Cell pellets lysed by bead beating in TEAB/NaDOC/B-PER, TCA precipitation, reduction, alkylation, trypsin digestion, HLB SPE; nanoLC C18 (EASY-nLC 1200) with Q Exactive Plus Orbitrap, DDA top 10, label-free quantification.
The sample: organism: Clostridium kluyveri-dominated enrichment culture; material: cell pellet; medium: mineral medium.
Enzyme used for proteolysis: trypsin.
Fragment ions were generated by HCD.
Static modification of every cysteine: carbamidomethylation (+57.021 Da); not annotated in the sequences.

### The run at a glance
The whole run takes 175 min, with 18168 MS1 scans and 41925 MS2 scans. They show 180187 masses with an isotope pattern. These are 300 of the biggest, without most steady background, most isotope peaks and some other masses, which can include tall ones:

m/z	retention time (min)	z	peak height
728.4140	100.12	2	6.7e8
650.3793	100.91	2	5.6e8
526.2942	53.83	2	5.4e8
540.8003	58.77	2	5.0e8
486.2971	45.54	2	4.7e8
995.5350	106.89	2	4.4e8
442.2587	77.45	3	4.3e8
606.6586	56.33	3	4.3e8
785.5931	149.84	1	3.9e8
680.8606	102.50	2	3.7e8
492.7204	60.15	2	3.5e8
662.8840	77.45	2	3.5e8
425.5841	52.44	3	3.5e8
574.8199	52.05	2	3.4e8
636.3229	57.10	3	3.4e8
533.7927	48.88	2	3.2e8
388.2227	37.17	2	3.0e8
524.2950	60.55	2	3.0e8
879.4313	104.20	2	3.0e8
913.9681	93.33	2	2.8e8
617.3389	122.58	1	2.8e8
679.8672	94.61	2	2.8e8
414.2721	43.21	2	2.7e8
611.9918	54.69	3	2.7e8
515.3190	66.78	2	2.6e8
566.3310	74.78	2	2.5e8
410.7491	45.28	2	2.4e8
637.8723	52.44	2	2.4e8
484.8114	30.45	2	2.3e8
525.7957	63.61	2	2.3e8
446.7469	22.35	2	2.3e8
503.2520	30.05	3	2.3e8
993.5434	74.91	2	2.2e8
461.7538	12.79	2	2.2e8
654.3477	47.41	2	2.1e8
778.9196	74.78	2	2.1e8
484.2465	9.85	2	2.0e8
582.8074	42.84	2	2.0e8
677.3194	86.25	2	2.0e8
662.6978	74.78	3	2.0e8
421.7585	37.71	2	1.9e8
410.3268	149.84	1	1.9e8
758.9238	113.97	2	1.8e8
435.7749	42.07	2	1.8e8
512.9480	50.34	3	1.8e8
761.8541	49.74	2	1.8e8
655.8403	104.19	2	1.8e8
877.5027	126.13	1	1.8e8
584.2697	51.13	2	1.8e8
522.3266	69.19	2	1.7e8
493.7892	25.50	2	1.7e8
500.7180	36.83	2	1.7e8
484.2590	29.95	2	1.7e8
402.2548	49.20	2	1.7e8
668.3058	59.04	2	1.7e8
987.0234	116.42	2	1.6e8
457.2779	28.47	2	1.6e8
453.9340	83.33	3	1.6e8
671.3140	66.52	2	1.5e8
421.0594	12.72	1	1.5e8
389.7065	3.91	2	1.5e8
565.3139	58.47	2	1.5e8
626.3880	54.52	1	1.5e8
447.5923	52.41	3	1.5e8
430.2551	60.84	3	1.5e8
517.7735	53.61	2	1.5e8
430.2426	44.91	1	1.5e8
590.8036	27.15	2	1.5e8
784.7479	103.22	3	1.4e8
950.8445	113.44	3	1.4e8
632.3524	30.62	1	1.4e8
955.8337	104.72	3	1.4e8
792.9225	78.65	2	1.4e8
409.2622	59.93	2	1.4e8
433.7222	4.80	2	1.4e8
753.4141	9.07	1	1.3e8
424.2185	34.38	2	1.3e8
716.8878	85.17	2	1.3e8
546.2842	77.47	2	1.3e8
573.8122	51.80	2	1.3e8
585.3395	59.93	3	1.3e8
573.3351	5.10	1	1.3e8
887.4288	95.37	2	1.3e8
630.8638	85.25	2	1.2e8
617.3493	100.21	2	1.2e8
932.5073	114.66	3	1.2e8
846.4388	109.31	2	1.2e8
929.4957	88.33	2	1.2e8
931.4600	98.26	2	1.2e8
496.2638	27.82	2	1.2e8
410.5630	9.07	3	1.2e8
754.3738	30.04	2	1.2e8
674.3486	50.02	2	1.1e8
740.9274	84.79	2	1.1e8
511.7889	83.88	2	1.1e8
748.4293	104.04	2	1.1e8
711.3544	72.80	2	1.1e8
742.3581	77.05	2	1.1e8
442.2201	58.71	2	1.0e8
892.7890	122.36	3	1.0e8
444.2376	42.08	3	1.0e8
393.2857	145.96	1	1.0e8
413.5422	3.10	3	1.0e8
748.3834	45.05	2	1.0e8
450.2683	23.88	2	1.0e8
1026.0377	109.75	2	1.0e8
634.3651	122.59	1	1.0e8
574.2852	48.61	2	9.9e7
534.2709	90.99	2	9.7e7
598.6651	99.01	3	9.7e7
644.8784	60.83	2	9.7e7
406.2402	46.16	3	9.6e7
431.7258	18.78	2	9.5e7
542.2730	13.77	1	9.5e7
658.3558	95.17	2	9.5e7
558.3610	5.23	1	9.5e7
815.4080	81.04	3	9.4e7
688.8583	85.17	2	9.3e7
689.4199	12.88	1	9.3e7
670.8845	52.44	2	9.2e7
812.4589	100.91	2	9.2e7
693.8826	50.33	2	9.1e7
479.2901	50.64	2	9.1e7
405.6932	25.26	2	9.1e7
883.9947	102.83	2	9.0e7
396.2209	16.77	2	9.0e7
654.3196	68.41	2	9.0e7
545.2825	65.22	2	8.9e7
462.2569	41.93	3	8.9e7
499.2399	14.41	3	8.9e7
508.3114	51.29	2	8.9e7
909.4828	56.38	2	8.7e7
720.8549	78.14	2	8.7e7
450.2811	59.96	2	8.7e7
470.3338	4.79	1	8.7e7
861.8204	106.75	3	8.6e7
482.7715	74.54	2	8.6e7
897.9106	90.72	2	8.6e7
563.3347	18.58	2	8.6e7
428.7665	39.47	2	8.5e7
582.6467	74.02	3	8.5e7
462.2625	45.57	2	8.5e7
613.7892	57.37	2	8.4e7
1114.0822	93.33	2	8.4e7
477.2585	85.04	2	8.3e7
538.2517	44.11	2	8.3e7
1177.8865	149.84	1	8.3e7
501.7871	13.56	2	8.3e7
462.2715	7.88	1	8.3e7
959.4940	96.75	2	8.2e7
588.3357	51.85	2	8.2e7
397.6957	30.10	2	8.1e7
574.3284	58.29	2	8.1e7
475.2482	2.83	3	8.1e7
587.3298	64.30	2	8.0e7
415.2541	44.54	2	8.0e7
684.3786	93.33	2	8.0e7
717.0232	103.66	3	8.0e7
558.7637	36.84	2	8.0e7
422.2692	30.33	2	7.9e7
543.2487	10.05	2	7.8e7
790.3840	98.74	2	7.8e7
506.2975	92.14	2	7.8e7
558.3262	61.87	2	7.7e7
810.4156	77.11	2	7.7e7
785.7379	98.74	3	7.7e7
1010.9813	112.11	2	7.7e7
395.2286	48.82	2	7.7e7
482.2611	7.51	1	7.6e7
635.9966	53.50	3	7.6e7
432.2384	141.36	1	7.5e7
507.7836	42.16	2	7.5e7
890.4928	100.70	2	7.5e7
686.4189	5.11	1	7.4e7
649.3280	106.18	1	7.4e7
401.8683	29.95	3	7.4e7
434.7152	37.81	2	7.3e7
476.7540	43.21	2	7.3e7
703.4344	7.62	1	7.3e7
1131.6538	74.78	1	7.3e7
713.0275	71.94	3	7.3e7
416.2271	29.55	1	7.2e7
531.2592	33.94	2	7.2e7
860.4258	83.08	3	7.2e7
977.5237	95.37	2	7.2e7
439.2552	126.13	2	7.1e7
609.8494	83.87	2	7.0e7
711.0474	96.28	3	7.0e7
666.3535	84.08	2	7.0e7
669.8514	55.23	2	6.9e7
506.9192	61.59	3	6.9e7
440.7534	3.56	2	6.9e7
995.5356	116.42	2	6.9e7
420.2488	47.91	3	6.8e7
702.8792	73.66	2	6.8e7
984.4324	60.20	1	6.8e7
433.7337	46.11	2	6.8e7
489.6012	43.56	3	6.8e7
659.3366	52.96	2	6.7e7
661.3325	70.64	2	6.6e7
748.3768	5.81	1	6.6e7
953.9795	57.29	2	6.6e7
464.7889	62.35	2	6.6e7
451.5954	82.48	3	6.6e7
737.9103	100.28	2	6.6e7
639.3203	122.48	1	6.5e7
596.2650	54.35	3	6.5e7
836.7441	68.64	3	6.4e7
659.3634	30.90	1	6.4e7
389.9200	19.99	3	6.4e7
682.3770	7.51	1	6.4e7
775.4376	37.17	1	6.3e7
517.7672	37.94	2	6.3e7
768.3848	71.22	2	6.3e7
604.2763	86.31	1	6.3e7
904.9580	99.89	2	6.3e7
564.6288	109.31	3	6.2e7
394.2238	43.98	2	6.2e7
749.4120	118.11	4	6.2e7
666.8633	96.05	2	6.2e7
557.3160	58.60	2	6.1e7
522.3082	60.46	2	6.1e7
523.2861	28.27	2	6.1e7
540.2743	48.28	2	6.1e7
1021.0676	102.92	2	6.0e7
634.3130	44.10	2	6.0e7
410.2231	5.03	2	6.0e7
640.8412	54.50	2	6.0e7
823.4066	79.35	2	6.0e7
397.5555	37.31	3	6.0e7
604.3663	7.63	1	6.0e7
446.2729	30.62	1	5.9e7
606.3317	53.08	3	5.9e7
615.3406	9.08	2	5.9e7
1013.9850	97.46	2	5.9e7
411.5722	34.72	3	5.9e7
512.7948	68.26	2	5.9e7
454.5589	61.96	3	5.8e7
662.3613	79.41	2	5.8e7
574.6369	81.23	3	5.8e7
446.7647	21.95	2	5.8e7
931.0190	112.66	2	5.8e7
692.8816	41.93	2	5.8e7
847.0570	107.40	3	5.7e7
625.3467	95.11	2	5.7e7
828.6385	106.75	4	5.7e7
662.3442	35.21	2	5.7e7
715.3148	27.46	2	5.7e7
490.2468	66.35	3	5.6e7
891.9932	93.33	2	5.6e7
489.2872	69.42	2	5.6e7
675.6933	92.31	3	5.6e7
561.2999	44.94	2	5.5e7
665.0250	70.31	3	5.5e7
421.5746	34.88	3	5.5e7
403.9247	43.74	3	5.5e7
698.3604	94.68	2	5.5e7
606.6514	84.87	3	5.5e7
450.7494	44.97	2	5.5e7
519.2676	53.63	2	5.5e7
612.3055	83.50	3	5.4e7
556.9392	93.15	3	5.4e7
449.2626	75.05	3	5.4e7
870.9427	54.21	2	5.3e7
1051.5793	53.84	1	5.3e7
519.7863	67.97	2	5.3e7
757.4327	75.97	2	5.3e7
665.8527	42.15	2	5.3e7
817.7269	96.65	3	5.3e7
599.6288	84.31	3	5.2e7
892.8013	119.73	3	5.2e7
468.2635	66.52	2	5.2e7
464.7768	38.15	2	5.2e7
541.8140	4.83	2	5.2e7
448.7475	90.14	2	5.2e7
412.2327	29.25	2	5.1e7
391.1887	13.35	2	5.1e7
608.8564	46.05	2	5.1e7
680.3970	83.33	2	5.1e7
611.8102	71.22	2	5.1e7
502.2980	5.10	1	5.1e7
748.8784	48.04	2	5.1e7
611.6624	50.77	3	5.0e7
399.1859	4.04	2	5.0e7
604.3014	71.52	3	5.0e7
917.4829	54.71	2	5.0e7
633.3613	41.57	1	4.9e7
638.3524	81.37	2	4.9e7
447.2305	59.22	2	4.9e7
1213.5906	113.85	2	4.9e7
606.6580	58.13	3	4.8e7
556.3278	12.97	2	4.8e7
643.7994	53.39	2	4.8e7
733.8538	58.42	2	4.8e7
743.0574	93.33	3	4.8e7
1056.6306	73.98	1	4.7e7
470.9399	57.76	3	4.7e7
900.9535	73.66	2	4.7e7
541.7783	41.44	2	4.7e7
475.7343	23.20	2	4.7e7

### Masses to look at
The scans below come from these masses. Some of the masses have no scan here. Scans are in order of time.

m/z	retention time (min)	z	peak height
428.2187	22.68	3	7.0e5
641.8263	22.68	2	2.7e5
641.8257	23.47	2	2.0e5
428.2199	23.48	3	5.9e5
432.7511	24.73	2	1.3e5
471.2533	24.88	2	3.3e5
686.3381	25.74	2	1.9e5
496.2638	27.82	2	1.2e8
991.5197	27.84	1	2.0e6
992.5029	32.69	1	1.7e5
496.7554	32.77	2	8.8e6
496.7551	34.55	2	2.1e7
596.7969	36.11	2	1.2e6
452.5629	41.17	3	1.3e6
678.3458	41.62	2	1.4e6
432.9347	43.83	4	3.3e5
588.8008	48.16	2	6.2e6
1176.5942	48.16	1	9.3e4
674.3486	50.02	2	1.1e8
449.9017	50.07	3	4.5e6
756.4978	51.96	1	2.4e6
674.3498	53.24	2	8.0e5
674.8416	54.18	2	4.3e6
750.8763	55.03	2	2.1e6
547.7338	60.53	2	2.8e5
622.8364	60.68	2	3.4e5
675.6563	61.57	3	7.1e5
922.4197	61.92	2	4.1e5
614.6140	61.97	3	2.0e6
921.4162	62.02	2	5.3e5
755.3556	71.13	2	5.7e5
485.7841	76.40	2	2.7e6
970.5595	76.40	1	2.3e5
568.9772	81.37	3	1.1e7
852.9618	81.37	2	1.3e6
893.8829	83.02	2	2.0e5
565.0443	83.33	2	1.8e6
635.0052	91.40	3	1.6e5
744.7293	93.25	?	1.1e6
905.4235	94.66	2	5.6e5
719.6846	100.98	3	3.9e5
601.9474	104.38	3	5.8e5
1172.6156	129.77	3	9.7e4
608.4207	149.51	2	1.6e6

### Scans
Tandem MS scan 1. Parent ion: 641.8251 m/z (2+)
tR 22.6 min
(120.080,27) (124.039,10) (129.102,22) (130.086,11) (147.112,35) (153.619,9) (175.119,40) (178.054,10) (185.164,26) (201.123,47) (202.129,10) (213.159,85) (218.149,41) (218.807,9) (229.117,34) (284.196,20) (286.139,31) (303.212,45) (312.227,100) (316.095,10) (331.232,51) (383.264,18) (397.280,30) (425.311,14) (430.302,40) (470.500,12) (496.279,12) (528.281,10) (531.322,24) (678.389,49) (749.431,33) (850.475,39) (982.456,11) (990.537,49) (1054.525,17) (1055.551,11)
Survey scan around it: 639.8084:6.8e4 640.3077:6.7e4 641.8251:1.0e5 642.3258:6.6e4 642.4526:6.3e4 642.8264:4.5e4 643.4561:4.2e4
Interpreted peaks: {"120.080": "Imm-F", "175.119": "y_1", "201.123": "a_2", "202.129": "a_2 13C", "229.117": "b_2", "286.139": "b_3", "303.212": "y_2", "531.322": "y_4", "678.389": "y_5", "749.431": "y_6", "850.475": "y_7", "990.537": "y_9-CH4SO", "1054.525": "y_9"}
Suggested sequence: VEGM(ox)TAFVEKR (0.99)

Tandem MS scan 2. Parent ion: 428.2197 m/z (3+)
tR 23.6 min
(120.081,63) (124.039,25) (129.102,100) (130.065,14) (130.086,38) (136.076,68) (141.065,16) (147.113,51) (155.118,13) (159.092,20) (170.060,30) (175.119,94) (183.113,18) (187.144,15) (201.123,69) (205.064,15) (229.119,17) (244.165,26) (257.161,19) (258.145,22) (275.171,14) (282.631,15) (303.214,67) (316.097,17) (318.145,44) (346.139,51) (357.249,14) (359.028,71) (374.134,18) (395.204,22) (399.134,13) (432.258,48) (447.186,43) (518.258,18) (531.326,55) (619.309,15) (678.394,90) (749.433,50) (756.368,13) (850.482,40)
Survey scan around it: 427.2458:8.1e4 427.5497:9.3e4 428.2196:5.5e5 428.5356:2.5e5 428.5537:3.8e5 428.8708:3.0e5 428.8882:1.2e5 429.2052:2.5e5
Same neutral mass as scan 1, at another charge. Shared peaks include scan 1's b_2, y_1, y_2, y_4, y_5, y_6 and y_7.
Interpreted peaks: {"120.081": "Imm-F", "175.119": "y_1", "201.123": "a_2", "205.064": "internal GM(ox)", "229.119": "b_2", "257.161": "y_4-H2O++", "258.145": "a_3", "303.214": "y_2", "432.258": "y_3", "531.326": "y_4", "678.394": "y_5", "749.433": "y_6", "850.482": "y_7"}
Suggested sequence: VEGM(ox)TAFVEKR (0.99)

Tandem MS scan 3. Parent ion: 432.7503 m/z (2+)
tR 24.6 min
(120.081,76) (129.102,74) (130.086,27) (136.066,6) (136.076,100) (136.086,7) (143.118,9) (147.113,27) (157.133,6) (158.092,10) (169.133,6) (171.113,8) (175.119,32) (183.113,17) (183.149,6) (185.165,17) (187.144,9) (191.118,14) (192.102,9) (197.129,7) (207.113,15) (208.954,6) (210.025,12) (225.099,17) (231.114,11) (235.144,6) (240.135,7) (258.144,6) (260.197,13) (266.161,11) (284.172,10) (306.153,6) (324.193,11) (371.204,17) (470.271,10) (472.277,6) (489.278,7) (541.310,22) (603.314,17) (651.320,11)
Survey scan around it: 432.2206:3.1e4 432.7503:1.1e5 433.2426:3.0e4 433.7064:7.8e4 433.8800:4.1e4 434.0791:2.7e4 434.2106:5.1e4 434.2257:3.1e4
Interpreted peaks: {"129.102": "y_1-H2O", "130.086": "y_1-NH3", "147.113": "y_1", "183.113": "a_2", "240.135": "internal AVS-H2O", "258.144": "internal AVS", "266.161": "y_2-H2O", "284.172": "y_2", "324.193": "b_3", "371.204": "y_3", "470.271": "y_4", "541.310": "y_5"}
Suggested sequence: (pyro)-QVIAVSHK (0.90)

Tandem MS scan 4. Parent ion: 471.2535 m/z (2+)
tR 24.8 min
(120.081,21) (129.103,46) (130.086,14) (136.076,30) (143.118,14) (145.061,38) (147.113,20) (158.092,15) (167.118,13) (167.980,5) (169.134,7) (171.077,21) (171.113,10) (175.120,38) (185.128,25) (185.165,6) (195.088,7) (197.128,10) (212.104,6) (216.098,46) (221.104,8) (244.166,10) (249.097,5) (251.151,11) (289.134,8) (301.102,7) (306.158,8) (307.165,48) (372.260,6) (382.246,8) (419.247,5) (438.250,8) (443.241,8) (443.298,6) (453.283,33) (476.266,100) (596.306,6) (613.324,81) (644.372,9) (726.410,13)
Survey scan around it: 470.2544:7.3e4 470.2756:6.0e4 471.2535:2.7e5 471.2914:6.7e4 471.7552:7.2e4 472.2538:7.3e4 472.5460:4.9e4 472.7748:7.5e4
Interpreted peaks: {"143.118": "internal GL-CO", "145.061": "b_2", "158.092": "y_1-NH3", "171.113": "internal GL", "175.120": "y_1", "185.128": "internal AL", "195.088": "internal HG", "216.098": "b_3", "251.151": "internal LH", "289.134": "y_2-NH3", "306.158": "y_2", "307.165": "y_5++", "419.247": "y_3", "476.266": "y_4", "596.306": "y_5-NH3", "613.324": "y_5", "726.410": "y_6"}
Suggested sequence: SGALHGLMR (0.99)

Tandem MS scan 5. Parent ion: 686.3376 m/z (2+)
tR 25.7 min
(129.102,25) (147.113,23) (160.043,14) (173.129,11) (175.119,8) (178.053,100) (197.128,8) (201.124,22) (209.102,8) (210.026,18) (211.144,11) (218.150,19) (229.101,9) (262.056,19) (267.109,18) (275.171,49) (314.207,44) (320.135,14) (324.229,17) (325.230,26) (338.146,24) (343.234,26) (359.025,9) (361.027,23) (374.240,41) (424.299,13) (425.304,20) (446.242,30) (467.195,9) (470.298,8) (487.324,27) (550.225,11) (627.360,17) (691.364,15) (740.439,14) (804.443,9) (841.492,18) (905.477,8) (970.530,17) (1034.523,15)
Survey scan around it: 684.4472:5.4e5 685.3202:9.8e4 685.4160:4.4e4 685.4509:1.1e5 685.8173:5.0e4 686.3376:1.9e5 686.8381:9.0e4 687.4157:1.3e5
Interpreted peaks: {"175.119": "y_1", "320.135": "b_3-H2O", "338.146": "b_3", "467.195": "b_4", "550.225": "b_5-H2O", "627.360": "y_6-CH4SO", "691.364": "y_6", "740.439": "y_7-CH4SO", "804.443": "y_7", "841.492": "y_8-CH4SO", "905.477": "y_8", "970.530": "y_9-CH4SO", "1034.523": "y_9"}
Suggested sequence: EAHETIAIAM(ox)NR (0.90)

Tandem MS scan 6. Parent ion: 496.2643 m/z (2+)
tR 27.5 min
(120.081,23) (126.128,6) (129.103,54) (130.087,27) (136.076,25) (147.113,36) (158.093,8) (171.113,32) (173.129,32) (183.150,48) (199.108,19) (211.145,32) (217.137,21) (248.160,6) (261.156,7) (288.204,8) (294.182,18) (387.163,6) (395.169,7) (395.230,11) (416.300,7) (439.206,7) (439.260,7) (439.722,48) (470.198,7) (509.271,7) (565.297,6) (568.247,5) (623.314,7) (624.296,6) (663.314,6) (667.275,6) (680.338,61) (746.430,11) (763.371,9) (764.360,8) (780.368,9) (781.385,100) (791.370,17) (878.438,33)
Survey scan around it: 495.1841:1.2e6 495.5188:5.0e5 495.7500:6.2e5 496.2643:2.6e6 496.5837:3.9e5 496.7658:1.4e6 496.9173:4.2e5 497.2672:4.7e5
Interpreted peaks: {"120.081": "Imm-F", "129.103": "y_1-H2O", "130.087": "y_1-NH3", "147.113": "y_1", "171.113": "internal PT-CO", "183.150": "a_2", "199.108": "internal PT", "211.145": "b_2", "294.182": "y_2", "387.163": "internal TGNN", "395.230": "y_3", "439.722": "y_8++", "509.271": "y_4", "623.314": "y_5", "663.314": "y_6-NH3", "680.338": "y_6", "763.371": "y_7-H2O", "764.360": "y_7-NH3", "781.385": "y_7", "878.438": "y_8"}
Suggested sequence: IPTGNNTFK (0.99)

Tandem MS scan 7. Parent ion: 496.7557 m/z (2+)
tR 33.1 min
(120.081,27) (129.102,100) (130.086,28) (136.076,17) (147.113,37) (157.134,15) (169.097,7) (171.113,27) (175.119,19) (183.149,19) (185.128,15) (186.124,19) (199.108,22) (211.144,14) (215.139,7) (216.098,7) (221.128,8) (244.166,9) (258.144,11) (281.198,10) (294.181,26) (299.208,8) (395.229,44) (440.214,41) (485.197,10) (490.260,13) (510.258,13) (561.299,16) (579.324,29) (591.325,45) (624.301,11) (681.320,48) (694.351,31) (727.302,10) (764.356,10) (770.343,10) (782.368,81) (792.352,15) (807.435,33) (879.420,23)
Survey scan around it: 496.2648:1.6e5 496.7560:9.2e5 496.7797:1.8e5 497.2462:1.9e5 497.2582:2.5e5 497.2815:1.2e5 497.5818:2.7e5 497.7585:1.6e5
Compared with scan 6, the neutral mass is about 0.98 Da heavier. Shared peaks include scan 6's b_2, y_1, y_2 and y_3. Shifted by that mass: that scan's y_4 to 510.258, y_5 to 624.301, y_6 to 681.320, y_7 to 782.368, y_8 to 879.420.
Interpreted peaks: {"120.081": "Imm-F", "129.102": "y_1-H2O", "130.086": "y_1-NH3", "147.113": "y_1", "171.113": "internal PT-CO", "183.149": "a_2", "199.108": "internal PT", "211.144": "b_2", "294.181": "y_2", "395.229": "y_3", "440.214": "y_8++", "485.197": "internal PTGNN(deam)", "510.258": "y_4", "624.301": "y_5", "681.320": "y_6", "764.356": "y_7-H2O", "782.368": "y_7", "879.420": "y_8"}
Suggested sequence: IPTGNN(deam)TFK (0.95)

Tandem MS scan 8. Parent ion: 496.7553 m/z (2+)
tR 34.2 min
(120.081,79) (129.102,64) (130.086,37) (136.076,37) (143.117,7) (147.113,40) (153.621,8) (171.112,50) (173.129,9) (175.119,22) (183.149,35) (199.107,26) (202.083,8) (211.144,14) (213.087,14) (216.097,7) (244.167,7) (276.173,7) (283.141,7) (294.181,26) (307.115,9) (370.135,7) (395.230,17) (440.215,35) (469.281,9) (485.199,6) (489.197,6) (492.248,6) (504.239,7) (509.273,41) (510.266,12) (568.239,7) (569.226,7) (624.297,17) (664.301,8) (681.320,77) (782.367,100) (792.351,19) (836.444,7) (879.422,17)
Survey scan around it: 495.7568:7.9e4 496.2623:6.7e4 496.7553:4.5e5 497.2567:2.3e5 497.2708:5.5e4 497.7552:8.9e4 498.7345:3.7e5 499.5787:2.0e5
Same precursor as scan 7. A modification may sit on another residue here, which would move the fragments between the two sites. Shared peaks include scan 7's y_1, y_2, y_3, y_5, y_6, y_7, y_8 and y_8++.
Interpreted peaks: {"120.081": "Imm-F", "129.102": "y_1-H2O", "130.086": "y_1-NH3", "147.113": "y_1", "171.112": "internal PT-CO", "183.149": "a_2", "199.107": "internal PT", "211.144": "b_2", "216.097": "internal NT", "276.173": "y_2-H2O", "294.181": "y_2", "395.230": "y_3", "440.215": "y_8++", "485.199": "internal PTGN(deam)N", "492.248": "y_4-NH3", "509.273": "y_4", "624.297": "y_5", "664.301": "y_6-NH3", "681.320": "y_6", "782.367": "y_7", "879.422": "y_8"}
Suggested sequence: IPTGN(deam)NTFK (0.80); else IPTGNN(deam)TFK (0.15)
Same sequence; the site is what is uncertain.

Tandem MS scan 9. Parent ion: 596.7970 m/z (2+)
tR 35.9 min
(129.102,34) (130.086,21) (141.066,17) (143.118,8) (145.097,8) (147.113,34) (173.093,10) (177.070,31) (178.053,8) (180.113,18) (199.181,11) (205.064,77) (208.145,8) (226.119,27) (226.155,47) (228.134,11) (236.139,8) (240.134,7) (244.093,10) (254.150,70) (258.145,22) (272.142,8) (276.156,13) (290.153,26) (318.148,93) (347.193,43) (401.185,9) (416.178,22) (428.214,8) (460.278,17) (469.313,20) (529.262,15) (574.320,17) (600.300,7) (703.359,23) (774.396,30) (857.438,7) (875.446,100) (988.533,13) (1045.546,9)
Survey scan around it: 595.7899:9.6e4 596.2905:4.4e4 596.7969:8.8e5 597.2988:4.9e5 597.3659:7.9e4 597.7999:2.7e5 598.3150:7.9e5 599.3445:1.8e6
Interpreted peaks: {"129.102": "y_1-H2O", "130.086": "y_1-NH3", "141.066": "b_2-CH4SO", "145.097": "internal TA-CO", "147.113": "y_1", "173.093": "internal TA", "177.070": "a_2", "205.064": "b_2", "228.134": "internal NI", "244.093": "internal EN", "254.150": "b_3-CH4SO", "258.145": "y_2-H2O", "276.156": "y_2", "290.153": "a_3", "318.148": "b_3", "347.193": "y_3", "401.185": "b_4-H2O", "416.178": "internal TAEN", "428.214": "internal AENI", "460.278": "y_4", "574.320": "y_5", "703.359": "y_6", "774.396": "y_7", "857.438": "y_8-H2O", "875.446": "y_8", "988.533": "y_9", "1045.546": "y_10"}
Suggested sequence: M(ox)GITAENIAEK (0.90); else M(ox)GITAENLAEK (0.10)
These differ only by I and L, which have the same mass.

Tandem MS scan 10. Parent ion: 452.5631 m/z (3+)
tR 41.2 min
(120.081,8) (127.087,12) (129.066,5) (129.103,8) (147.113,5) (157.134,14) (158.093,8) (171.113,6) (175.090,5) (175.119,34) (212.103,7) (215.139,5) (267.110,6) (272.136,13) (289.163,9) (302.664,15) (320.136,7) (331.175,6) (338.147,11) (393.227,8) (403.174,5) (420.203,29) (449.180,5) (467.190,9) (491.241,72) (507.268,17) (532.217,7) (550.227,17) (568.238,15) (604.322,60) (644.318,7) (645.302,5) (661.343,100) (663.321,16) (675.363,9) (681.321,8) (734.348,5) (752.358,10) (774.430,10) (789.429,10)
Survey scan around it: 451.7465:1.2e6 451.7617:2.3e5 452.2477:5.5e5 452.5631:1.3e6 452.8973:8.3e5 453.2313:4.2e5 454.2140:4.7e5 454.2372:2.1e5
Compared with scan 5, this peptide measures about 15.99 Da lighter. Shared peaks include scan 5's b_3, b_4 and y_1. Shifted by that mass: that scan's y_6 to 675.363.
Interpreted peaks: {"158.093": "y_1-NH3", "175.119": "y_1", "215.139": "internal TI", "267.110": "internal HE", "272.136": "y_2-NH3", "289.163": "y_2", "302.664": "y_5++", "320.136": "b_3-H2O", "338.147": "b_3", "403.174": "y_3-NH3", "420.203": "y_3", "449.180": "b_4-H2O", "467.190": "b_4", "491.241": "y_4", "550.227": "b_5-H2O", "568.238": "b_5", "604.322": "y_5", "675.363": "y_6", "681.321": "b_6", "734.348": "b_7-H2O", "752.358": "b_7"}
Suggested sequence: EAHETIAIAMNR (0.99)

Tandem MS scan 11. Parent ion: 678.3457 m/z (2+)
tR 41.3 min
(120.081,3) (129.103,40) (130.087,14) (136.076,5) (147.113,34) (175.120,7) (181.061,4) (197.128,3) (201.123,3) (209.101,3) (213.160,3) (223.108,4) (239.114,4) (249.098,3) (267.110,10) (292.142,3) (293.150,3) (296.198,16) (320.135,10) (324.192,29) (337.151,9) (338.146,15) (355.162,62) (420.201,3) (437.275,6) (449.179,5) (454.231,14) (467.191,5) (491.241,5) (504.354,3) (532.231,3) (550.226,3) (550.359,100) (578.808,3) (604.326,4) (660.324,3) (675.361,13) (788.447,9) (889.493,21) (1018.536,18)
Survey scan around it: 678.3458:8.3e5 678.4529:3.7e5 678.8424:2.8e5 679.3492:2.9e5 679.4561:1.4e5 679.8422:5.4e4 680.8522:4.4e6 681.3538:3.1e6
The same neutral mass as scan 10, at another charge and at about the same time. Shared peaks include that scan's b_3, b_4, y_1, y_3, y_4, y_5 and y_6.
Interpreted peaks: {"175.120": "y_1", "320.135": "b_3-H2O", "338.146": "b_3", "420.201": "y_3", "449.179": "b_4-H2O", "467.191": "b_4", "491.241": "y_4", "550.226": "b_5-H2O", "604.326": "y_5", "675.361": "y_6", "788.447": "y_7", "889.493": "y_8", "1018.536": "y_9"}
Suggested sequence: EAHETIAIAMNR (0.90)

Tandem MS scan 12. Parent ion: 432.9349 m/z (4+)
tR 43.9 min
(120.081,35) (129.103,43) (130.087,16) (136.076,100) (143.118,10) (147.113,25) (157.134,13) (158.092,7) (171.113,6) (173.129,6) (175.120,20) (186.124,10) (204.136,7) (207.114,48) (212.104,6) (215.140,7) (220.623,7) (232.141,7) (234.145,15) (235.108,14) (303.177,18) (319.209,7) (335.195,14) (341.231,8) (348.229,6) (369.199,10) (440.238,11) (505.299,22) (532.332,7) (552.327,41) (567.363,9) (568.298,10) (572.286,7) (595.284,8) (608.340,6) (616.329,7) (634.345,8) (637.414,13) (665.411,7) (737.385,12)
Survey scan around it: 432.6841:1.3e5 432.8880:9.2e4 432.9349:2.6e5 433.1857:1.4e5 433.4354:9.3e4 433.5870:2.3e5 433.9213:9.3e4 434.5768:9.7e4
Interpreted peaks: no ion series assigned
Suggested sequence: no reliable match

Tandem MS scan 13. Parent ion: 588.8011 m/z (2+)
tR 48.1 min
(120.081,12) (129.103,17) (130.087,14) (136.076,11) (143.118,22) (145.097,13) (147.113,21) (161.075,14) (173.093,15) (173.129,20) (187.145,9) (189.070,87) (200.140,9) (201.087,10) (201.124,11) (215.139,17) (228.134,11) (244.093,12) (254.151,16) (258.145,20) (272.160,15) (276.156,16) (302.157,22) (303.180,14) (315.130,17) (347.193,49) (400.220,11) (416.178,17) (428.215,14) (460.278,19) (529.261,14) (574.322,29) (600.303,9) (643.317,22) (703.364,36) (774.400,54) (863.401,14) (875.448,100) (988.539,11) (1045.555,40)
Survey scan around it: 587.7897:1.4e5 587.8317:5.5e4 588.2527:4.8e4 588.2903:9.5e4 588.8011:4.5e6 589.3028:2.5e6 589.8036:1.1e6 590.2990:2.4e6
Compared with scan 9, this peptide measures about 15.99 Da lighter. Recurring here: that scan's y_3, y_4, y_5, y_6, y_7, y_8, y_9 and y_10. Shifted by that mass: that scan's b_2 to 189.070, b_3 to 302.157.
Interpreted peaks: {"129.103": "y_1-H2O", "130.087": "y_1-NH3", "145.097": "internal TA-CO", "147.113": "y_1", "161.075": "a_2", "173.093": "internal TA", "187.145": "internal IT-CO", "189.070": "b_2", "200.140": "internal NI-CO", "201.087": "internal AE", "215.139": "internal IT", "228.134": "internal NI", "244.093": "internal EN", "254.151": "internal GIT-H2O", "258.145": "y_2-H2O", "272.160": "internal GIT", "276.156": "y_2", "302.157": "b_3", "315.130": "internal AEN", "347.193": "y_3", "416.178": "internal TAEN", "428.215": "internal AENI", "460.278": "y_4", "574.322": "y_5", "703.364": "y_6", "774.400": "y_7", "875.448": "y_8", "988.539": "y_9", "1045.555": "y_10"}
Suggested sequence: MGITAENIAEK (0.90); else MGITAENLAEK (0.10)
These differ only by I and L, which have the same mass.

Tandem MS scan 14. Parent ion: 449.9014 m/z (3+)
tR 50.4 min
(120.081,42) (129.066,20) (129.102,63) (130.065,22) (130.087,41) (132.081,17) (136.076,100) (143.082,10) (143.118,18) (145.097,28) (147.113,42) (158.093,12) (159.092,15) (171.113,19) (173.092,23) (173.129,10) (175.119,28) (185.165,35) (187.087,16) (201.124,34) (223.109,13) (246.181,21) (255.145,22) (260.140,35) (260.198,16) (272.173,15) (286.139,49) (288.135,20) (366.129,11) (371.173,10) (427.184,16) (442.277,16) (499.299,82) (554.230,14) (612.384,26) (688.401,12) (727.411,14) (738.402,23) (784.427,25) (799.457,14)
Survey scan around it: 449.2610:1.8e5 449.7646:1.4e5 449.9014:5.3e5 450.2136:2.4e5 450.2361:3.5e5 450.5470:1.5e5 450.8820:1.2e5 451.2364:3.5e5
Interpreted peaks: {"129.102": "y_1-H2O", "130.087": "y_1-NH3", "147.113": "y_1", "159.092": "Imm-W", "173.129": "y_3++", "246.181": "y_2", "260.140": "a_2", "288.135": "b_2", "371.173": "b_3-H2O", "688.401": "y_7"}
Suggested sequence: TWTAEAGTNAVVK (0.90)

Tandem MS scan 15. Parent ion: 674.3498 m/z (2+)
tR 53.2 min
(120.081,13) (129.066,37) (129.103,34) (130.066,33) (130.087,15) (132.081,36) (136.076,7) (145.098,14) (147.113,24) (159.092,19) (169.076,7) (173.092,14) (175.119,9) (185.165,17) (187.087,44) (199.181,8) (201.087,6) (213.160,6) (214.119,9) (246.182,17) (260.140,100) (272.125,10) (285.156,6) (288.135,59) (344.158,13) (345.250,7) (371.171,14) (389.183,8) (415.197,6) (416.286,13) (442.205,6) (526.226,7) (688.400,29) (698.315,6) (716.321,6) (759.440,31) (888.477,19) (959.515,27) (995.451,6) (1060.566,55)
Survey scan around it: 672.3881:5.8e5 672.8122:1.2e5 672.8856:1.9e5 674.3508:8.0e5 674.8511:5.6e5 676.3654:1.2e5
The same neutral mass as scan 14, in a different charge state, but 3 min later. Recurring here: that scan's b_2, y_1, y_2 and y_7.
Interpreted peaks: {"129.066": "internal AG", "129.103": "y_1-H2O", "130.087": "y_1-NH3", "145.098": "internal TA-CO", "147.113": "y_1", "159.092": "Imm-W", "173.092": "internal TA", "201.087": "internal AE", "246.182": "y_2", "260.140": "a_2", "272.125": "internal AEA", "285.156": "internal NAV", "288.135": "b_2", "344.158": "internal AGTN", "345.250": "y_3", "371.171": "b_3-H2O", "389.183": "b_3", "416.286": "y_4", "442.205": "b_4-H2O", "688.400": "y_7", "759.440": "y_8", "888.477": "y_9", "959.515": "y_10", "1060.566": "y_11"}
Suggested sequence: TWTAEAGTNAVVK (0.99)

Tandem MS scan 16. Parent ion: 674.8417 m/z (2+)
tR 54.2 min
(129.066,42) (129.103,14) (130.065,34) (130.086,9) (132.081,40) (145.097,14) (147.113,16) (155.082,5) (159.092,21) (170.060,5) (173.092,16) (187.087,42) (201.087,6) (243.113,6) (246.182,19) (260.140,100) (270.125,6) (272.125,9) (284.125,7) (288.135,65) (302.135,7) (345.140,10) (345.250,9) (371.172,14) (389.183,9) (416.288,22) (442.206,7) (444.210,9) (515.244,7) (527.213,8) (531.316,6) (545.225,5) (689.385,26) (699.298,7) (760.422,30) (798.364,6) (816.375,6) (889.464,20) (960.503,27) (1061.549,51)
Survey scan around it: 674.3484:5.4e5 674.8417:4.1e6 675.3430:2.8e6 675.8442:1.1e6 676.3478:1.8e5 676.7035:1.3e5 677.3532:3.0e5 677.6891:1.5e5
Against scan 15, the neutral mass is about 0.98 Da heavier. Shared peaks include that scan's b_2, b_3, y_1, y_2, y_3 and y_4. Moved by the same mass: that scan's y_7 to 689.385, y_8 to 760.422, y_9 to 889.464, y_10 to 960.503, y_11 to 1061.549.
Interpreted peaks: {"129.066": "internal AG", "129.103": "y_1-H2O", "130.086": "y_1-NH3", "145.097": "internal TA-CO", "147.113": "y_1", "155.082": "internal TA-H2O", "159.092": "Imm-W", "173.092": "internal TA", "201.087": "internal AE", "246.182": "y_2", "260.140": "a_2", "270.125": "b_2-H2O", "272.125": "internal AEA", "284.125": "internal TAE-H2O", "288.135": "b_2", "302.135": "internal TAE", "345.140": "internal AGTN(deam)", "345.250": "y_3", "371.172": "b_3-H2O", "389.183": "b_3", "416.288": "y_4", "442.206": "b_4-H2O", "531.316": "y_5", "689.385": "y_7", "760.422": "y_8", "889.464": "y_9", "960.503": "y_10", "1061.549": "y_11"}
Suggested sequence: TWTAEAGTN(deam)AVVK (0.99)

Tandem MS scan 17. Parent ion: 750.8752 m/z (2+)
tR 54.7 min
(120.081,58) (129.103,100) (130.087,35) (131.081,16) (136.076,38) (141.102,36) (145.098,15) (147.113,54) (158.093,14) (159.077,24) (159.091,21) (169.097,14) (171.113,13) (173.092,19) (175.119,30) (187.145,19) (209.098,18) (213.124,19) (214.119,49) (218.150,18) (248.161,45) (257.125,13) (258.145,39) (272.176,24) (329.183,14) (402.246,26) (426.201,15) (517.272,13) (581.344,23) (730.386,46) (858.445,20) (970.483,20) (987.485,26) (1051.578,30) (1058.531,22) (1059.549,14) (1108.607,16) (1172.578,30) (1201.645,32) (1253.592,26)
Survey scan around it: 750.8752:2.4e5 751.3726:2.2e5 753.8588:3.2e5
Interpreted peaks: {"131.081": "a_2", "158.093": "y_1-NH3", "159.077": "b_2", "175.119": "y_1", "257.125": "internal ANA", "258.145": "b_3", "329.183": "b_4", "402.246": "y_3", "426.201": "b_5-NH3", "517.272": "y_4", "858.445": "y_7", "987.485": "y_8", "1058.531": "y_9", "1172.578": "y_10"}
Suggested sequence: SAVANAENNLDLNR (0.99)

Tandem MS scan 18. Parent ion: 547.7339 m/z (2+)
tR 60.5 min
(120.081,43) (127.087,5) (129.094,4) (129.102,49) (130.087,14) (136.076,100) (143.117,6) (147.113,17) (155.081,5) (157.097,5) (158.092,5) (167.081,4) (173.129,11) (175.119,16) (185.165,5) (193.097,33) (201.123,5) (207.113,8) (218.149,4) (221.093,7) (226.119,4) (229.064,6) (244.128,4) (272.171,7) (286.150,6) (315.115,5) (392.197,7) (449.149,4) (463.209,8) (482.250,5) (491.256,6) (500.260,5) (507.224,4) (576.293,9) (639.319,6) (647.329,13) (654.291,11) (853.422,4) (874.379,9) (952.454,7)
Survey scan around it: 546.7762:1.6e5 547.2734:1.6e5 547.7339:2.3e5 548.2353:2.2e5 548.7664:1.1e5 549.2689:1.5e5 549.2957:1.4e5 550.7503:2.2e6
Interpreted peaks: {"120.081": "Imm-F", "129.102": "y_1-H2O", "130.087": "y_1-NH3", "136.076": "Imm-Y", "147.113": "y_1", "193.097": "a_2", "221.093": "b_2", "392.197": "y_4", "507.224": "y_5", "654.291": "y_6", "874.379": "y_8"}
Suggested sequence: GYGYFDGGMK (0.99)

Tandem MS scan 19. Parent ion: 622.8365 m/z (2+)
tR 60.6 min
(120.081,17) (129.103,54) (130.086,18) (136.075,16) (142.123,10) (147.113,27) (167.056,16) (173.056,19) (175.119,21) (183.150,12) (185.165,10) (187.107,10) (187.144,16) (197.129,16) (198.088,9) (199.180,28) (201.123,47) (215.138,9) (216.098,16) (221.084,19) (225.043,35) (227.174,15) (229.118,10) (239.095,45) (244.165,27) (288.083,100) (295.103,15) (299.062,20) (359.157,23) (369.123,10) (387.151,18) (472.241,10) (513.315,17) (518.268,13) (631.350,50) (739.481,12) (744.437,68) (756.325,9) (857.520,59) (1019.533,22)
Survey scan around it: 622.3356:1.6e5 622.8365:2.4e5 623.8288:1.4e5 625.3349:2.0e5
Interpreted peaks: {"173.056": "b_2", "175.119": "y_1", "288.083": "b_3", "359.157": "a_4", "387.151": "b_4", "518.268": "y_4", "631.350": "y_5", "744.437": "y_6", "857.520": "y_7"}
Suggested sequence: DGDVILLQNTR with an M+1 precursor (0.99)

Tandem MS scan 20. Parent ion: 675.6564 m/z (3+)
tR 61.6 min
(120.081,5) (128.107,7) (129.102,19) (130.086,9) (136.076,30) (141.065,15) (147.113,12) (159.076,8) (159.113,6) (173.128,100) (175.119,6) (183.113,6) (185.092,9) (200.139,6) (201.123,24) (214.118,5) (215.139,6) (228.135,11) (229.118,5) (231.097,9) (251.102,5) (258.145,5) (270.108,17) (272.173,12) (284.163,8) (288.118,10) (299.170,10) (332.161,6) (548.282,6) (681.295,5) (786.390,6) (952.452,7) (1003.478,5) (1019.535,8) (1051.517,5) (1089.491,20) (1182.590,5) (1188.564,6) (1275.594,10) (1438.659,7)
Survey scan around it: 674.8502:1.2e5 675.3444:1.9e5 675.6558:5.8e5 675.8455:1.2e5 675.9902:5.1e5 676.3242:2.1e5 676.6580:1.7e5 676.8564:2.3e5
Interpreted peaks: {"129.102": "y_1-H2O", "130.086": "y_1-NH3", "136.076": "Imm-Y", "141.065": "internal GT-H2O", "147.113": "y_1", "159.076": "internal GT", "173.128": "a_2", "183.113": "b_2-H2O", "201.123": "b_2", "229.118": "internal EV", "231.097": "internal TE", "251.102": "internal YS", "258.145": "b_3", "270.108": "internal GTE-H2O", "288.118": "internal GTE", "548.282": "y_4", "786.390": "y_6", "1089.491": "y_9", "1188.564": "y_10", "1275.594": "y_11", "1438.659": "y_12"}
Suggested sequence: SLGTEVYSVSTDTHYTHK (0.99)

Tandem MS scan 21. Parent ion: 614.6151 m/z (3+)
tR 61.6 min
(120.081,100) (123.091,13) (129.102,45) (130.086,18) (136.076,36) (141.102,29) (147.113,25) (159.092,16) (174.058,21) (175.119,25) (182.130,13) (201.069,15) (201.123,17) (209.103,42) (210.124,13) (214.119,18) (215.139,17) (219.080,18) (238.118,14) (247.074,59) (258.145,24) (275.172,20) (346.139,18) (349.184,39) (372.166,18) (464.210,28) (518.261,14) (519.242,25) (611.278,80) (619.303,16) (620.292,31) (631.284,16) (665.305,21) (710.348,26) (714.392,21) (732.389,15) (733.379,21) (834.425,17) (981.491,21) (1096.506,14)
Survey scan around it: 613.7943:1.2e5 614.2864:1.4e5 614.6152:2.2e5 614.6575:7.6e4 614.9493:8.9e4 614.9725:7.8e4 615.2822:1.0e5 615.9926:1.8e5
Interpreted peaks: {"120.081": "Imm-F", "136.076": "Imm-Y", "175.119": "y_1", "209.103": "b_2", "258.145": "internal GTV", "349.184": "y_3", "372.166": "b_3", "464.210": "y_4", "611.278": "y_5", "631.284": "b_6", "710.348": "y_6"}
Suggested sequence: AHYTGTLDDGTVFDSSR (0.99)

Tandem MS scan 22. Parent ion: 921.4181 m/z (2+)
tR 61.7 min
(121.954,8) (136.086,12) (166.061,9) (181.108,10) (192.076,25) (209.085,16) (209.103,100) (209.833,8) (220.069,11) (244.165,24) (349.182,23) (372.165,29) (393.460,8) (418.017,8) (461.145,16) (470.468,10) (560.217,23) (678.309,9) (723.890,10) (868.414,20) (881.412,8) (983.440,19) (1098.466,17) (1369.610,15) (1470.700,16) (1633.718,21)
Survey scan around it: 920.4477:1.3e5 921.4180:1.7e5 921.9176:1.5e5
Same neutral mass as scan 21, at another charge and at about the same time. Shared peaks include that scan's b_2, b_3 and y_3.
Interpreted peaks: {"181.108": "a_2", "209.103": "b_2", "349.182": "y_3", "372.165": "b_3", "868.414": "y_8", "983.440": "y_9", "1098.466": "y_10", "1369.610": "y_13", "1633.718": "y_15"}
Suggested sequence: AHYTGTLDDGTVFDSSR (0.90)

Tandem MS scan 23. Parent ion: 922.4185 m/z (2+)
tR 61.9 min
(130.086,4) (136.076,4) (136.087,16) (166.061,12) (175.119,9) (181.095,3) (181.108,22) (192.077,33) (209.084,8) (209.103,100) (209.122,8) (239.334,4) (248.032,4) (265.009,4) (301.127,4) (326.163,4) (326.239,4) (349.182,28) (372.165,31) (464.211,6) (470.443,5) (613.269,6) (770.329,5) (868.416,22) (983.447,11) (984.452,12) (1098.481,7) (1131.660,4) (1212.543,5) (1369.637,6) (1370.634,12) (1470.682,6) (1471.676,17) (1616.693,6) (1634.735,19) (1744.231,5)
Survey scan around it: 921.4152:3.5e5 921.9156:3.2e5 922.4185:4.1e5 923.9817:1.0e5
Interpreted peaks: {"136.076": "Imm-Y", "175.119": "y_1", "181.108": "a_2", "209.103": "b_2", "301.127": "internal HY", "349.182": "y_3", "372.165": "b_3", "464.211": "y_4", "613.269": "b_6-H2O", "868.416": "y_8", "983.447": "y_9", "984.452": "y_9 13C", "1098.481": "y_10", "1369.637": "y_13", "1370.634": "y_13 13C", "1470.682": "y_14", "1471.676": "y_14 13C", "1616.693": "y_15-NH3"}
Suggested sequence: AHYTGTLDDGTVFDSSR with an M+2 precursor (0.99)

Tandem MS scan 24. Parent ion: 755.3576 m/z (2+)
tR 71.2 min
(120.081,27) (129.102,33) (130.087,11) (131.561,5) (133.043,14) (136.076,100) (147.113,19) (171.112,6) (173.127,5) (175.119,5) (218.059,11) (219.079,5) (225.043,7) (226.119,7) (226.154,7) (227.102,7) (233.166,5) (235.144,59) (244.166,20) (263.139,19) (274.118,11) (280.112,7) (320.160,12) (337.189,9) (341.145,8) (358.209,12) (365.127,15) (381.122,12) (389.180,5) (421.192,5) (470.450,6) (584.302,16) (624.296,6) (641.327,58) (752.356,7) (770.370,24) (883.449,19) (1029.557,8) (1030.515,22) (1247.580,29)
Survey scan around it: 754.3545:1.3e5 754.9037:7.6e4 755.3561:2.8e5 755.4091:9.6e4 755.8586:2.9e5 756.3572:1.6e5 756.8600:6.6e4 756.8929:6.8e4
Interpreted peaks: {"120.081": "Imm-F", "129.102": "y_1-H2O", "130.087": "y_1-NH3", "133.043": "Imm-C(cam)", "136.076": "Imm-Y", "147.113": "y_1", "218.059": "internal GC", "226.154": "y_2-H2O", "227.102": "internal PE", "235.144": "a_2", "244.166": "y_2", "263.139": "b_2", "320.160": "b_3", "341.145": "internal PEN", "358.209": "y_3", "365.127": "internal GCF", "381.122": "internal YGC", "421.192": "internal CFL", "584.302": "y_5", "624.296": "y_11++", "641.327": "y_6", "752.356": "y_7-H2O", "770.370": "y_7", "883.449": "y_8", "1030.515": "y_9", "1247.580": "y_11"}
Suggested sequence: VYGCFLEGPENPK (0.99)

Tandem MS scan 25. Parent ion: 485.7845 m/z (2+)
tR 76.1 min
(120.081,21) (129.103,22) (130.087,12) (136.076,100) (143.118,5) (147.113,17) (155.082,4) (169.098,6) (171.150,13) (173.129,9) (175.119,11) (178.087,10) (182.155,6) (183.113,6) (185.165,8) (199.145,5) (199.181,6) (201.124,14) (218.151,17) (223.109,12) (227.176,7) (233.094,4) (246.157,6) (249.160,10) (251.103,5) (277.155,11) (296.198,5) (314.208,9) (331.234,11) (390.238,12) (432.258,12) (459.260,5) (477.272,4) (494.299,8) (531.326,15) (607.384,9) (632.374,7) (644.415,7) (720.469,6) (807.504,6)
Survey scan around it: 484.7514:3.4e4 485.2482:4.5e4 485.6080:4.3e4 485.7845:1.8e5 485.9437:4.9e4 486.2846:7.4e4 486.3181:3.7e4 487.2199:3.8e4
Interpreted peaks: {"129.103": "y_1-H2O", "130.087": "y_1-NH3", "136.076": "Imm-Y", "147.113": "y_1", "199.181": "internal LL-CO", "201.124": "y_2-NH3", "218.151": "y_2", "223.109": "a_2", "227.176": "internal LL", "233.094": "b_2-H2O", "249.160": "internal LY-CO", "251.103": "b_2", "277.155": "internal LY", "314.208": "y_3-NH3", "331.234": "y_3", "390.238": "internal LLY", "459.260": "b_4-H2O", "477.272": "b_4", "494.299": "y_4", "607.384": "y_5", "720.469": "y_6", "807.504": "y_7"}
Suggested sequence: YSLLYIAK (0.99)

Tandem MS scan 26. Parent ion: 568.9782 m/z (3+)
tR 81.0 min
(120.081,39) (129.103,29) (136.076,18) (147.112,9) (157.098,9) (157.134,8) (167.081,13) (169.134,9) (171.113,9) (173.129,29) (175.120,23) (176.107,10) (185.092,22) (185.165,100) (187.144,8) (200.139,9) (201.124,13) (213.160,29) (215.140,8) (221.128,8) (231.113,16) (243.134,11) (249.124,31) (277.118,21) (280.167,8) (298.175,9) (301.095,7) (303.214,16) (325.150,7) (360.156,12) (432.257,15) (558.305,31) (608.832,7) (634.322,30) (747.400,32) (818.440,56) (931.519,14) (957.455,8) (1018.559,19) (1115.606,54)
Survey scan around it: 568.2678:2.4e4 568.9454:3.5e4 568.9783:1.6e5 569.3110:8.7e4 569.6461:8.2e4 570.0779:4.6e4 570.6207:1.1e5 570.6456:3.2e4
Interpreted peaks: {"120.081": "Imm-F", "157.098": "internal PS-CO", "167.081": "internal PS-H2O", "173.129": "internal SI-CO", "175.120": "y_1", "185.092": "internal PS", "185.165": "a_2", "201.124": "internal SI", "213.160": "b_2", "215.140": "internal IE-CO", "221.128": "internal FT-CO", "231.113": "internal FT-H2O", "243.134": "internal IE", "249.124": "internal FT", "277.118": "internal EF", "280.167": "internal PSI-H2O", "298.175": "internal PSI", "303.214": "y_2", "432.257": "y_3", "558.305": "y_10++", "608.832": "y_11++", "634.322": "y_5", "747.400": "y_6", "818.440": "y_7", "931.519": "y_8", "1018.559": "y_9", "1115.606": "y_10"}
Suggested sequence: VIEFTPSIALSDEKR (0.99)

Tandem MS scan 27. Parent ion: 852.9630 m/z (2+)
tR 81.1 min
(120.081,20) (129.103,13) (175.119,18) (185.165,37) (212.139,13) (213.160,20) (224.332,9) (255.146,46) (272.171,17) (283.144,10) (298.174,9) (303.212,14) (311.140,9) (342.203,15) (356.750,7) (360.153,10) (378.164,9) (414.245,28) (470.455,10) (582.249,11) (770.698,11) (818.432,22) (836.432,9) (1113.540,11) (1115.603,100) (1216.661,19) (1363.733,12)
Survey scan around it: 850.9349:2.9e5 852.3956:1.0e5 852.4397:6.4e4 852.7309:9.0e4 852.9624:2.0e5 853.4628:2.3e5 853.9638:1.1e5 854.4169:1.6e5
The same neutral mass as scan 26, at another charge and at about the same time. The peaks in common include scan 26's b_2, y_1, y_2, y_7 and y_10.
Interpreted peaks: {"120.081": "Imm-F", "175.119": "y_1", "185.165": "a_2", "213.160": "b_2", "298.174": "internal PSI", "303.212": "y_2", "342.203": "b_3", "360.153": "internal EFT-H2O", "378.164": "internal EFT", "414.245": "y_3-H2O", "818.432": "y_7", "1115.603": "y_10", "1216.661": "y_11", "1363.733": "y_12"}
Suggested sequence: VIEFTPSIALSDEKR (0.99)

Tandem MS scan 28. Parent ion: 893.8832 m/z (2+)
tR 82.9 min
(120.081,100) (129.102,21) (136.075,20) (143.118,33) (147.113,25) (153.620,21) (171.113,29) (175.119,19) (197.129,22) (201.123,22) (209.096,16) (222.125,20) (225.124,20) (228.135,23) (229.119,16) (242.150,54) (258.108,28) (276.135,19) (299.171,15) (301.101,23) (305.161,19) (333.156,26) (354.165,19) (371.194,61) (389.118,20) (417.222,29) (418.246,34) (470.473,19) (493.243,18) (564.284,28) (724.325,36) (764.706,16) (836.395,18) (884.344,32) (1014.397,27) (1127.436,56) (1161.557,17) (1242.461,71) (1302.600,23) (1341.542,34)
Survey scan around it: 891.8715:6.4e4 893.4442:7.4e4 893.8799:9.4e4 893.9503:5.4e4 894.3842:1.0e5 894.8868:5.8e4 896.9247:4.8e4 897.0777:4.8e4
Interpreted peaks: {"120.081": "Imm-F", "175.119": "y_1", "276.135": "b_3", "305.161": "a_4", "333.156": "b_4", "417.222": "y_3", "564.284": "y_4", "724.325": "y_5", "884.344": "y_6", "1127.436": "y_8", "1242.461": "y_9", "1341.542": "y_10"}
Suggested sequence: GAFGLVDNECCFNQR (0.99)

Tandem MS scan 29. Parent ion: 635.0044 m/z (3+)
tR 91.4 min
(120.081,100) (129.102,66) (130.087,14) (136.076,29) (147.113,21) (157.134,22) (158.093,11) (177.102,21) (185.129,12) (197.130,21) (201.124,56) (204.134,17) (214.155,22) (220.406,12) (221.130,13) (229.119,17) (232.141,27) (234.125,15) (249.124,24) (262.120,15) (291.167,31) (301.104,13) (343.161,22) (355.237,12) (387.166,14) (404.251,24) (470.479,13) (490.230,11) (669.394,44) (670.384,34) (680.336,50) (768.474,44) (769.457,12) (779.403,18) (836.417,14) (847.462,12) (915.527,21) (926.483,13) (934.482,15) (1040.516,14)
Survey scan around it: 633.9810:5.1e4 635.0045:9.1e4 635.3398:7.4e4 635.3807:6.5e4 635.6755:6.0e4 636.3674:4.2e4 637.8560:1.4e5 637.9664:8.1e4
Interpreted peaks: {"129.102": "y_1-H2O", "130.087": "y_1-NH3", "147.113": "y_1", "157.134": "a_2", "185.129": "b_2", "204.134": "y_2", "291.167": "y_3", "404.251": "y_4", "670.384": "b_6", "769.457": "b_7", "847.462": "y_8", "934.482": "y_9"}
Suggested sequence: ALKIEDVEASSENIISGK (0.99)
Probably mixed in: DINFVYIGDGR, charge 2, m/z 634.82; its peaks: b_2 229.119, y_2 232.141, b_3 343.161, b_4 490.230, y_6 680.336, y_7 779.403, y_9 1040.516

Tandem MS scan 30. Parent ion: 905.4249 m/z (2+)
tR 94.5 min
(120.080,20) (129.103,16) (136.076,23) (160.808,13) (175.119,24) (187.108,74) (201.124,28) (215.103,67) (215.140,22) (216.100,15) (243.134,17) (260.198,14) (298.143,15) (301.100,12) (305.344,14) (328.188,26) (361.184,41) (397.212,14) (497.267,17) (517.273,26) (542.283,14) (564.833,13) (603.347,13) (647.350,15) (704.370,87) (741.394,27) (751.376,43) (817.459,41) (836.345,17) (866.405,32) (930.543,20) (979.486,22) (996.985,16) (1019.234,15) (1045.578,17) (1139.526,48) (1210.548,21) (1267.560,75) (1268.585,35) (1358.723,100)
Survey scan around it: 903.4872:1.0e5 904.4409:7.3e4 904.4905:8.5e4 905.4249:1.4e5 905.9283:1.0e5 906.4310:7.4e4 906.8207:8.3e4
Interpreted peaks: {"120.080": "Imm-F", "175.119": "y_1", "187.108": "a_2", "201.124": "internal LS", "215.103": "b_2", "216.100": "internal SQ", "328.188": "b_3", "361.184": "y_3", "397.212": "b_4-H2O", "517.273": "y_5", "751.376": "y_7", "866.405": "y_8", "979.486": "y_9", "1139.526": "y_10", "1210.548": "y_11", "1267.560": "y_12"}
Suggested sequence: DVLSQGACIDSFGVGER (0.99)

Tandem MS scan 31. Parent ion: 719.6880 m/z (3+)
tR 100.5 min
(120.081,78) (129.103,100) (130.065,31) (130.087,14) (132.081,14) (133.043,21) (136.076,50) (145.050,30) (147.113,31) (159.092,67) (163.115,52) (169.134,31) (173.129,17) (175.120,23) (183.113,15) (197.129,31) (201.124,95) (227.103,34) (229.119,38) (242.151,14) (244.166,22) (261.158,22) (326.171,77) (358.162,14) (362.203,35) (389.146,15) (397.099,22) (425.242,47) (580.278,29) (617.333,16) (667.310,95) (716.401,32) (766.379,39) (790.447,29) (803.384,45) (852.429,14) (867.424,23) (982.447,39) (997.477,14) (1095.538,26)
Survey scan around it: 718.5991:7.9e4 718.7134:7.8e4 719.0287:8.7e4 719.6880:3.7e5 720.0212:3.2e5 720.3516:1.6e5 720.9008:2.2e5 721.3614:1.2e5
Interpreted peaks: {"129.103": "y_1-H2O", "130.087": "y_1-NH3", "133.043": "Imm-C(cam)", "136.076": "Imm-Y", "147.113": "y_1", "159.092": "Imm-W", "326.171": "internal PEV", "362.203": "y_4", "425.242": "internal PEVV", "580.278": "y_6", "617.333": "b_5", "667.310": "y_7", "716.401": "b_6", "766.379": "y_8", "867.424": "y_9", "982.447": "y_10", "1095.538": "y_11"}
Suggested sequence: KYPEVVWCLDTVSSMGGTK (0.90)

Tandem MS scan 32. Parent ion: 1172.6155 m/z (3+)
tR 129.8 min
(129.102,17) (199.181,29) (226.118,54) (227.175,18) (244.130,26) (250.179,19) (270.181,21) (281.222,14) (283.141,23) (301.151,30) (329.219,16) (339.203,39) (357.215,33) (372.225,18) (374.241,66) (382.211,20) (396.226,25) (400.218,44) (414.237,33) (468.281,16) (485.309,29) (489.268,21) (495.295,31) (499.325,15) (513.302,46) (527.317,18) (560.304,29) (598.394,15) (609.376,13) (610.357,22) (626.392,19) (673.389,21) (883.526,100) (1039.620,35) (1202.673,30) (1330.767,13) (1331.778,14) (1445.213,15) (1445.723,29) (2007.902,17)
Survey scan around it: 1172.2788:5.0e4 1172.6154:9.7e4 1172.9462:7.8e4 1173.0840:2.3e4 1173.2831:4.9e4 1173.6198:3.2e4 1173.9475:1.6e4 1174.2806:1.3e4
Interpreted peaks: {"129.102": "y_1-H2O", "199.181": "a_2", "226.118": "internal PQ", "227.175": "b_2", "244.130": "internal DK", "301.151": "internal SGVG", "339.203": "internal PQL", "357.215": "y_4-NH3", "374.241": "y_4", "382.211": "internal GVPQ", "414.237": "internal QLTA", "489.268": "y_5", "499.325": "a_6", "527.317": "b_6", "560.304": "y_6", "598.394": "a_7", "610.357": "internal PQLTAV", "626.392": "b_7", "673.389": "y_7", "883.526": "y_9", "1039.620": "y_11", "1202.673": "y_12", "1330.767": "y_13", "1331.778": "y_13 13C", "1445.213": "y_27++", "1445.723": "y_27++ 13C"}
Suggested sequence: IISGVGVPQLTAVMDCVEEADKYGVPIIADGGIK with an M+1 precursor (0.90)

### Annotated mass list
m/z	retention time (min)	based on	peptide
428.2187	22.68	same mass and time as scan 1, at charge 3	VEGM(ox)TAFVEKR
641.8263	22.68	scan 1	VEGM(ox)TAFVEKR
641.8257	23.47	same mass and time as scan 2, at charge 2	VEGM(ox)TAFVEKR
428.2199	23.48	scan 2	VEGM(ox)TAFVEKR
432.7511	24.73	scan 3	(pyro)-QVIAVSHK
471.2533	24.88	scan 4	SGALHGLMR
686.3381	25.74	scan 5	EAHETIAIAM(ox)NR
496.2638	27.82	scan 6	IPTGNNTFK
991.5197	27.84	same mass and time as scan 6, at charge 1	IPTGNNTFK
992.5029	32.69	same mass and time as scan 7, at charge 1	IPTGNN(deam)TFK
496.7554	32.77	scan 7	IPTGNN(deam)TFK
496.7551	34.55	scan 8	IPTGN(deam)NTFK (site uncertain)
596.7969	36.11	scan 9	M(ox)GITAENIAEK
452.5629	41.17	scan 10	EAHETIAIAMNR
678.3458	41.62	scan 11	EAHETIAIAMNR
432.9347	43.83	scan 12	no label
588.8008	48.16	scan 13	MGITAENIAEK
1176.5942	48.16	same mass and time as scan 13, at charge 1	MGITAENIAEK
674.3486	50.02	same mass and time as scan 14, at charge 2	TWTAEAGTNAVVK
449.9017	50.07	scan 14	TWTAEAGTNAVVK
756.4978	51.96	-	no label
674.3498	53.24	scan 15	TWTAEAGTNAVVK
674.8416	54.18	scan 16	TWTAEAGTN(deam)AVVK
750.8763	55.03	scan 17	SAVANAENNLDLNR
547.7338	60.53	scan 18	GYGYFDGGMK
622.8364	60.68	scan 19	DGDVILLQNTR with an M+1 precursor
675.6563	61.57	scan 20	SLGTEVYSVSTDTHYTHK
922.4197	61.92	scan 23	AHYTGTLDDGTVFDSSR with an M+2 precursor
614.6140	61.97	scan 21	AHYTGTLDDGTVFDSSR
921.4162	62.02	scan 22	AHYTGTLDDGTVFDSSR
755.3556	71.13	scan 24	VYGCFLEGPENPK
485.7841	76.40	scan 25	YSLLYIAK
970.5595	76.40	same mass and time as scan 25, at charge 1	YSLLYIAK
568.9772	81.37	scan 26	VIEFTPSIALSDEKR
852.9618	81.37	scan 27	VIEFTPSIALSDEKR
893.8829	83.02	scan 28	GAFGLVDNECCFNQR
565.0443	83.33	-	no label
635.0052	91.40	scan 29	ALKIEDVEASSENIISGK
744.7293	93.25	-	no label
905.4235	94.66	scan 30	DVLSQGACIDSFGVGER
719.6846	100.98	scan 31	KYPEVVWCLDTVSSMGGTK
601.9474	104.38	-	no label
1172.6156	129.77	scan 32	IISGVGVPQLTAVMDCVEEADKYGVPIIADGGIK with an M+1 precursor
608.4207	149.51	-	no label